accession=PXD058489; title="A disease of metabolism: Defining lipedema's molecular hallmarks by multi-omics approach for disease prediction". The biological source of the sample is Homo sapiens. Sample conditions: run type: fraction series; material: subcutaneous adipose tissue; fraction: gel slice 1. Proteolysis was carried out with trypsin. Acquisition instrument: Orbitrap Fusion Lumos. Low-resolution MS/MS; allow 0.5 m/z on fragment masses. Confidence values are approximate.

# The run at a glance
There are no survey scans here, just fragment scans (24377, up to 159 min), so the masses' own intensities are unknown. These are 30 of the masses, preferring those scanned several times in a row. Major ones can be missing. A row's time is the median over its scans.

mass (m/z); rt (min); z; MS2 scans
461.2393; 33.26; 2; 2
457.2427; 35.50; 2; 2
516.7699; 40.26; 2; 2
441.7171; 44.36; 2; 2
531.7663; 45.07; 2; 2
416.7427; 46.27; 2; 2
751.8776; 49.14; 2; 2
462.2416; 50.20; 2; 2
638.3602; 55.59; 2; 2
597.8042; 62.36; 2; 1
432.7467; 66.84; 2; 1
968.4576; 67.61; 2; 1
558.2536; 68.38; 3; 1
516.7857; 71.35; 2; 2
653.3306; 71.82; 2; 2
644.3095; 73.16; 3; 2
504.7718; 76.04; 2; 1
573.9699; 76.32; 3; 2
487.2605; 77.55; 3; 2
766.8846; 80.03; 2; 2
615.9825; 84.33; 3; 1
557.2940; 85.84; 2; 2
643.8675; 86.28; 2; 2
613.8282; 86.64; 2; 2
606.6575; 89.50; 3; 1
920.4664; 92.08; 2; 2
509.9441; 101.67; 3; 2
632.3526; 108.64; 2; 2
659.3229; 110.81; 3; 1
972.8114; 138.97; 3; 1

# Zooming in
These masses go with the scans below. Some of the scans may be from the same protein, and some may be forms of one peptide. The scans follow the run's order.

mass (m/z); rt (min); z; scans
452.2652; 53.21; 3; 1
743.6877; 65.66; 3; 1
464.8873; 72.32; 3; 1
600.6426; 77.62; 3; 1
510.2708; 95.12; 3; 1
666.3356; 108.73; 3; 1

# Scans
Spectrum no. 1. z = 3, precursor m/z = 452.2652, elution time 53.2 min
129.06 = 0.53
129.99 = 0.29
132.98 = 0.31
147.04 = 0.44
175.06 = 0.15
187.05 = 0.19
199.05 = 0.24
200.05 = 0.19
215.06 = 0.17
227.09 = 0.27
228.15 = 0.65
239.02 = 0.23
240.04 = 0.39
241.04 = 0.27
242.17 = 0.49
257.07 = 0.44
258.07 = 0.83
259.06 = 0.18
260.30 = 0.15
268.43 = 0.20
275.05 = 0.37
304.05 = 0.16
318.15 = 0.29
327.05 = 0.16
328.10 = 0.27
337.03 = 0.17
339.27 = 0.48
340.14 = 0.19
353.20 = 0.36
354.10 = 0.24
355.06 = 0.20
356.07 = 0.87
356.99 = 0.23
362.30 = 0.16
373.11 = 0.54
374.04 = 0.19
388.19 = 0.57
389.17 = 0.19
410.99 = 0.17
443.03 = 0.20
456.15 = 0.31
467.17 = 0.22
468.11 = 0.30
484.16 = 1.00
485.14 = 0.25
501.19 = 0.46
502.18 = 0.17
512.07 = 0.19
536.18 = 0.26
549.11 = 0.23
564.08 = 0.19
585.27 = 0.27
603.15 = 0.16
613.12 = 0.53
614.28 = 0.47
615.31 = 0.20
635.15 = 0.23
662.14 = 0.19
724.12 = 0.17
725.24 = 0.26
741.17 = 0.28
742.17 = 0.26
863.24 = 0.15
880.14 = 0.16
Ion assignments: a1 or y1-H2O = 129.06; y1 = 147.04; b2 = 228.15; y2-H2O = 257.07; y2 = 275.05; a3 = 328.10; b3 = 356.07; b3 isotope = 356.99; y3 = 388.19; y3 isotope = 389.17; b4 or b8(2+) = 484.16; y4 = 501.19; y4 isotope = 502.18; b5 = 613.12; b6 = 741.17
Assignment: RAQQEQLLLQK
Confidence in the match: 0.99
Source protein: PALM2-AKAP2 fusion protein (PALM2AKAP2, Q9Y2D5)

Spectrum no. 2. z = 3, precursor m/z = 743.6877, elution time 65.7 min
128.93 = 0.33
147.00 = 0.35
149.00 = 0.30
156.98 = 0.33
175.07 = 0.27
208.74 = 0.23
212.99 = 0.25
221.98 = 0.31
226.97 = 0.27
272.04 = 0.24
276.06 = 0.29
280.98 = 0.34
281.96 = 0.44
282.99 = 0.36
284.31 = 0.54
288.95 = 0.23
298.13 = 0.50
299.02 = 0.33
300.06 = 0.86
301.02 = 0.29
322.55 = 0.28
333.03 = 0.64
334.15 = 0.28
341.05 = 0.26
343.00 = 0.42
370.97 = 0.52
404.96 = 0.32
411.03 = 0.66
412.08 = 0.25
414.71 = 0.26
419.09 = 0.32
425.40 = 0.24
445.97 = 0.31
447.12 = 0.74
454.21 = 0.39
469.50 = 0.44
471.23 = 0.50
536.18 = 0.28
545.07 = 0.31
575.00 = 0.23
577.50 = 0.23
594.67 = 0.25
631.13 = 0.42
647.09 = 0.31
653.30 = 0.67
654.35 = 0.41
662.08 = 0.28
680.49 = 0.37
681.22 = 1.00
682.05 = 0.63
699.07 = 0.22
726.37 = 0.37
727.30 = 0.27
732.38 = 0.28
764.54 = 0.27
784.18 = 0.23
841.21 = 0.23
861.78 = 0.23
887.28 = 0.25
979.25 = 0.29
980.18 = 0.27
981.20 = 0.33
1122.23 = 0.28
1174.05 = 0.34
Ion assignments: y1-H2O = 128.93; y1 = 147.00; y2 = 276.06; y3 = 333.03; b6(2+) = 341.05; y4 = 445.97; b4 = 471.23; y5 = 575.00; b6 = 681.22; y13(2+) = 726.37; y8 = 979.25
Assignment: GRQEPIPSDAAQEM[+15.9949]QELGEK
Confidence in the match: 0.99
Source protein: FYVE and coiled-coil domain-containing protein 1 (FYCO1, Q9BQS8)

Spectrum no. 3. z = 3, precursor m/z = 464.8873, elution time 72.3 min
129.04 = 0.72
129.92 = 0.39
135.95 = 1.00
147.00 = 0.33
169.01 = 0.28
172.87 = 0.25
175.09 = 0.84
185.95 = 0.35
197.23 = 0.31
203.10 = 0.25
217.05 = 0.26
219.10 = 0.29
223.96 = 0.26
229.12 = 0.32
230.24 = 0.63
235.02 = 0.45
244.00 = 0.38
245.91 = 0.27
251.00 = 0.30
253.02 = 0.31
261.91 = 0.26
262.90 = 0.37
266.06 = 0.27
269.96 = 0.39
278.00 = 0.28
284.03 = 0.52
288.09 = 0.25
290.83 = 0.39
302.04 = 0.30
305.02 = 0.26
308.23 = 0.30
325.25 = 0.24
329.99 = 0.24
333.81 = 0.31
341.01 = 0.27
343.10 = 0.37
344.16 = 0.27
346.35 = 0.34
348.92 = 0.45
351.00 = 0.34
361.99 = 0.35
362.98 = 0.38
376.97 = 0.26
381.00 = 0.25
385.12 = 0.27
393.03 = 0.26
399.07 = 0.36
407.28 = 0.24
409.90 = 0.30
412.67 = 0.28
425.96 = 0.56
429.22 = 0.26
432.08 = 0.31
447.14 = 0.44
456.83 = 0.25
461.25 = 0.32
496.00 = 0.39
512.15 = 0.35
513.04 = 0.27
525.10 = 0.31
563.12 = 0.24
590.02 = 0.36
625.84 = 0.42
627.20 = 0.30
Ion assignments: imm(Y) = 135.95; y1 = 147.00; a2 = 235.02; b2 = 262.90; y2-H2O = 266.06; y2 = 284.03; y3 = 399.07; b3 = 425.96; y4 = 512.15; b4 = 525.10
Assignment: M[+15.9949]DYVEINIDHK
Confidence in the match: 0.80
Close rivals: another sequence or form, probability 0.20
Source protein: Vigilin (HDLBP, Q00341), if the peptide is right

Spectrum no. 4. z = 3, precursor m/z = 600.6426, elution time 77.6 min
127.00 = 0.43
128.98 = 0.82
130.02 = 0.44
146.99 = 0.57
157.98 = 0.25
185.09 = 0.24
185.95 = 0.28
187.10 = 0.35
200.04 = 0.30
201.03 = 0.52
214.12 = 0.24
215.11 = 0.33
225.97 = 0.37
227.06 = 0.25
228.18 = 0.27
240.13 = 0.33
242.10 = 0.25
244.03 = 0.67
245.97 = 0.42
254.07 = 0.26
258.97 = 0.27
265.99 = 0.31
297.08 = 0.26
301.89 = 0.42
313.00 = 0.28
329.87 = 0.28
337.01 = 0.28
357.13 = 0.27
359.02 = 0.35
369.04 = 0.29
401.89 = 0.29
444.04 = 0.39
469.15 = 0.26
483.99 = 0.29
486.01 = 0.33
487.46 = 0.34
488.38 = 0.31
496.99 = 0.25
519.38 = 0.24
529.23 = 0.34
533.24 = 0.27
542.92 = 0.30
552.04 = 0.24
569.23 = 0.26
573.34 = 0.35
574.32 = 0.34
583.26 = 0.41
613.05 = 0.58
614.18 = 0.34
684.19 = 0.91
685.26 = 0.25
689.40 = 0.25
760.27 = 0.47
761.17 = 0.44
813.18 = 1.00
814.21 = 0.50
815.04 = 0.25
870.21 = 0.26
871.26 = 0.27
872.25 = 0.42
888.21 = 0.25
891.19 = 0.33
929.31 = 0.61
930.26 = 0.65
Ion assignments: y1-H2O = 128.98; y1 = 146.99; a2 = 214.12; y2-H2O = 225.97; b2 = 242.10; y2 = 244.03; y3 = 359.02; b9(2+) = 486.01; y9(2+) = 529.23; b10(2+) = 542.92; b15(3+) or y15-H2O(3+) = 552.04; b5 = 573.34
Assignment: QLGHHIGARNIEDDPK
Confidence in the match: 0.90
Source protein: Nebulin (NEB, P20929)

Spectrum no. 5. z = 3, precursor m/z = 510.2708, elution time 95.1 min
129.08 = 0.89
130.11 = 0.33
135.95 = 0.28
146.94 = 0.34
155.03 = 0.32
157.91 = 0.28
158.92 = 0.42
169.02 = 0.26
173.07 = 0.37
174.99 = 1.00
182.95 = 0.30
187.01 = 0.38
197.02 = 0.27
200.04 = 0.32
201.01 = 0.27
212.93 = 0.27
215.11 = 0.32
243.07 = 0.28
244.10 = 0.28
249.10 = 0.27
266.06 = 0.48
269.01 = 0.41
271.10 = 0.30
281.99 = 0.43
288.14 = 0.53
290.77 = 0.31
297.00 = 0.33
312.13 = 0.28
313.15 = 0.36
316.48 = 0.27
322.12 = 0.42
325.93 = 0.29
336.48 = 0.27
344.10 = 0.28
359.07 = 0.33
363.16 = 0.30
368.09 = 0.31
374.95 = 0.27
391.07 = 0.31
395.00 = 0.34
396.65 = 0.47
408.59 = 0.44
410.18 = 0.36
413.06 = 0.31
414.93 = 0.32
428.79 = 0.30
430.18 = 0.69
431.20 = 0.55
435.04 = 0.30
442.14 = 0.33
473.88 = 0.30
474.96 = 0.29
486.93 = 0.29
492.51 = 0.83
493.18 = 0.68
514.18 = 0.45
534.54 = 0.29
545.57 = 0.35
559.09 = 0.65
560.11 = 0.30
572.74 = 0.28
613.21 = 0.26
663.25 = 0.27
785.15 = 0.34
Ion assignments: a2 = 158.92; b2-H2O = 169.02; y1 = 174.99; b2 = 187.01; y2 = 288.14; y3 = 359.07; y4 = 430.18; b5 = 514.18; y5 = 559.09; y5 isotope = 560.11; y10(2+) = 572.74; b6 = 613.21
Assignment: DAQAKVDELEAALR
Confidence in the match: 0.99
Source protein: Keratin, type II cytoskeletal 78 (KRT78, Q8N1N4) (or a close relative), a common contaminant

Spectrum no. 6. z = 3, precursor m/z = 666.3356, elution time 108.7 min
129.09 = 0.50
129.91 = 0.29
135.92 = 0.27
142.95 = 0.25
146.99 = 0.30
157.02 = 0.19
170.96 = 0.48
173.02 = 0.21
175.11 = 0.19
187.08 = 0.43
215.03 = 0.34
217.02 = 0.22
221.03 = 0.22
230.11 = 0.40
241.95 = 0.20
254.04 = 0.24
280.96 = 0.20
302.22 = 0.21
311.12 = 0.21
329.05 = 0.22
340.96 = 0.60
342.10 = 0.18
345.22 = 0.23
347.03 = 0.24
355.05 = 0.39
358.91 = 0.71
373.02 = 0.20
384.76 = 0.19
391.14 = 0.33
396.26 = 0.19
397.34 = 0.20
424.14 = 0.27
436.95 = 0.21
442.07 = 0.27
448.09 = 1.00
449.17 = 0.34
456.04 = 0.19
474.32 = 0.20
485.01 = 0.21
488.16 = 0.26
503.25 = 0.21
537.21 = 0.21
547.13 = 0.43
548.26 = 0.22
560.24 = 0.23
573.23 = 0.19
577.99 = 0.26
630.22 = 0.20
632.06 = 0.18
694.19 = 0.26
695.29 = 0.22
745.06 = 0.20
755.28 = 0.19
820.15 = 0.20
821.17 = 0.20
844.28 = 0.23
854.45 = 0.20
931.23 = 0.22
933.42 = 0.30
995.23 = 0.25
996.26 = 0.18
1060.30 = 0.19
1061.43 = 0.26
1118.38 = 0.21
Ion assignments: y1 = 146.99; b2-H2O = 170.96; b3-H2O = 241.95; b4-H2O = 329.05; b4 = 347.03; y3-H2O or b8(2+) = 373.02; y3 = 391.14; b5-H2O = 442.07; y4 = 448.09; y4 isotope = 449.17; y5 = 547.13; b6 = 573.23; y6 = 694.19; y9 = 995.23; y9 isotope = 996.26
Assignment: STASLLATQESDVM[+15.9949]VGPFK
Confidence in the match: 0.99
Source protein: PALM2-AKAP2 fusion protein (PALM2AKAP2, Q9Y2D5)

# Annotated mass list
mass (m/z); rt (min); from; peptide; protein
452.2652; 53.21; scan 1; RAQQEQLLLQK; PALM2AKAP2
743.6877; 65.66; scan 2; GRQEPIPSDAAQEM[+15.9949]QELGEK; FYCO1
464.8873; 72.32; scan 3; M[+15.9949]DYVEINIDHK (uncertain); HDLBP, if the peptide is right
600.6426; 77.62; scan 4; QLGHHIGARNIEDDPK; NEB
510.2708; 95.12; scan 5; DAQAKVDELEAALR; KRT78 (or a close relative), a contaminant
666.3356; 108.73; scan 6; STASLLATQESDVM[+15.9949]VGPFK; PALM2AKAP2

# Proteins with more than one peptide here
- Scans 1 and 6: 2 peptides of PALM2-AKAP2 fusion protein (PALM2AKAP2, Q9Y2D5). These scans cover residues 503-513 and 923-941 of its 1103 residues.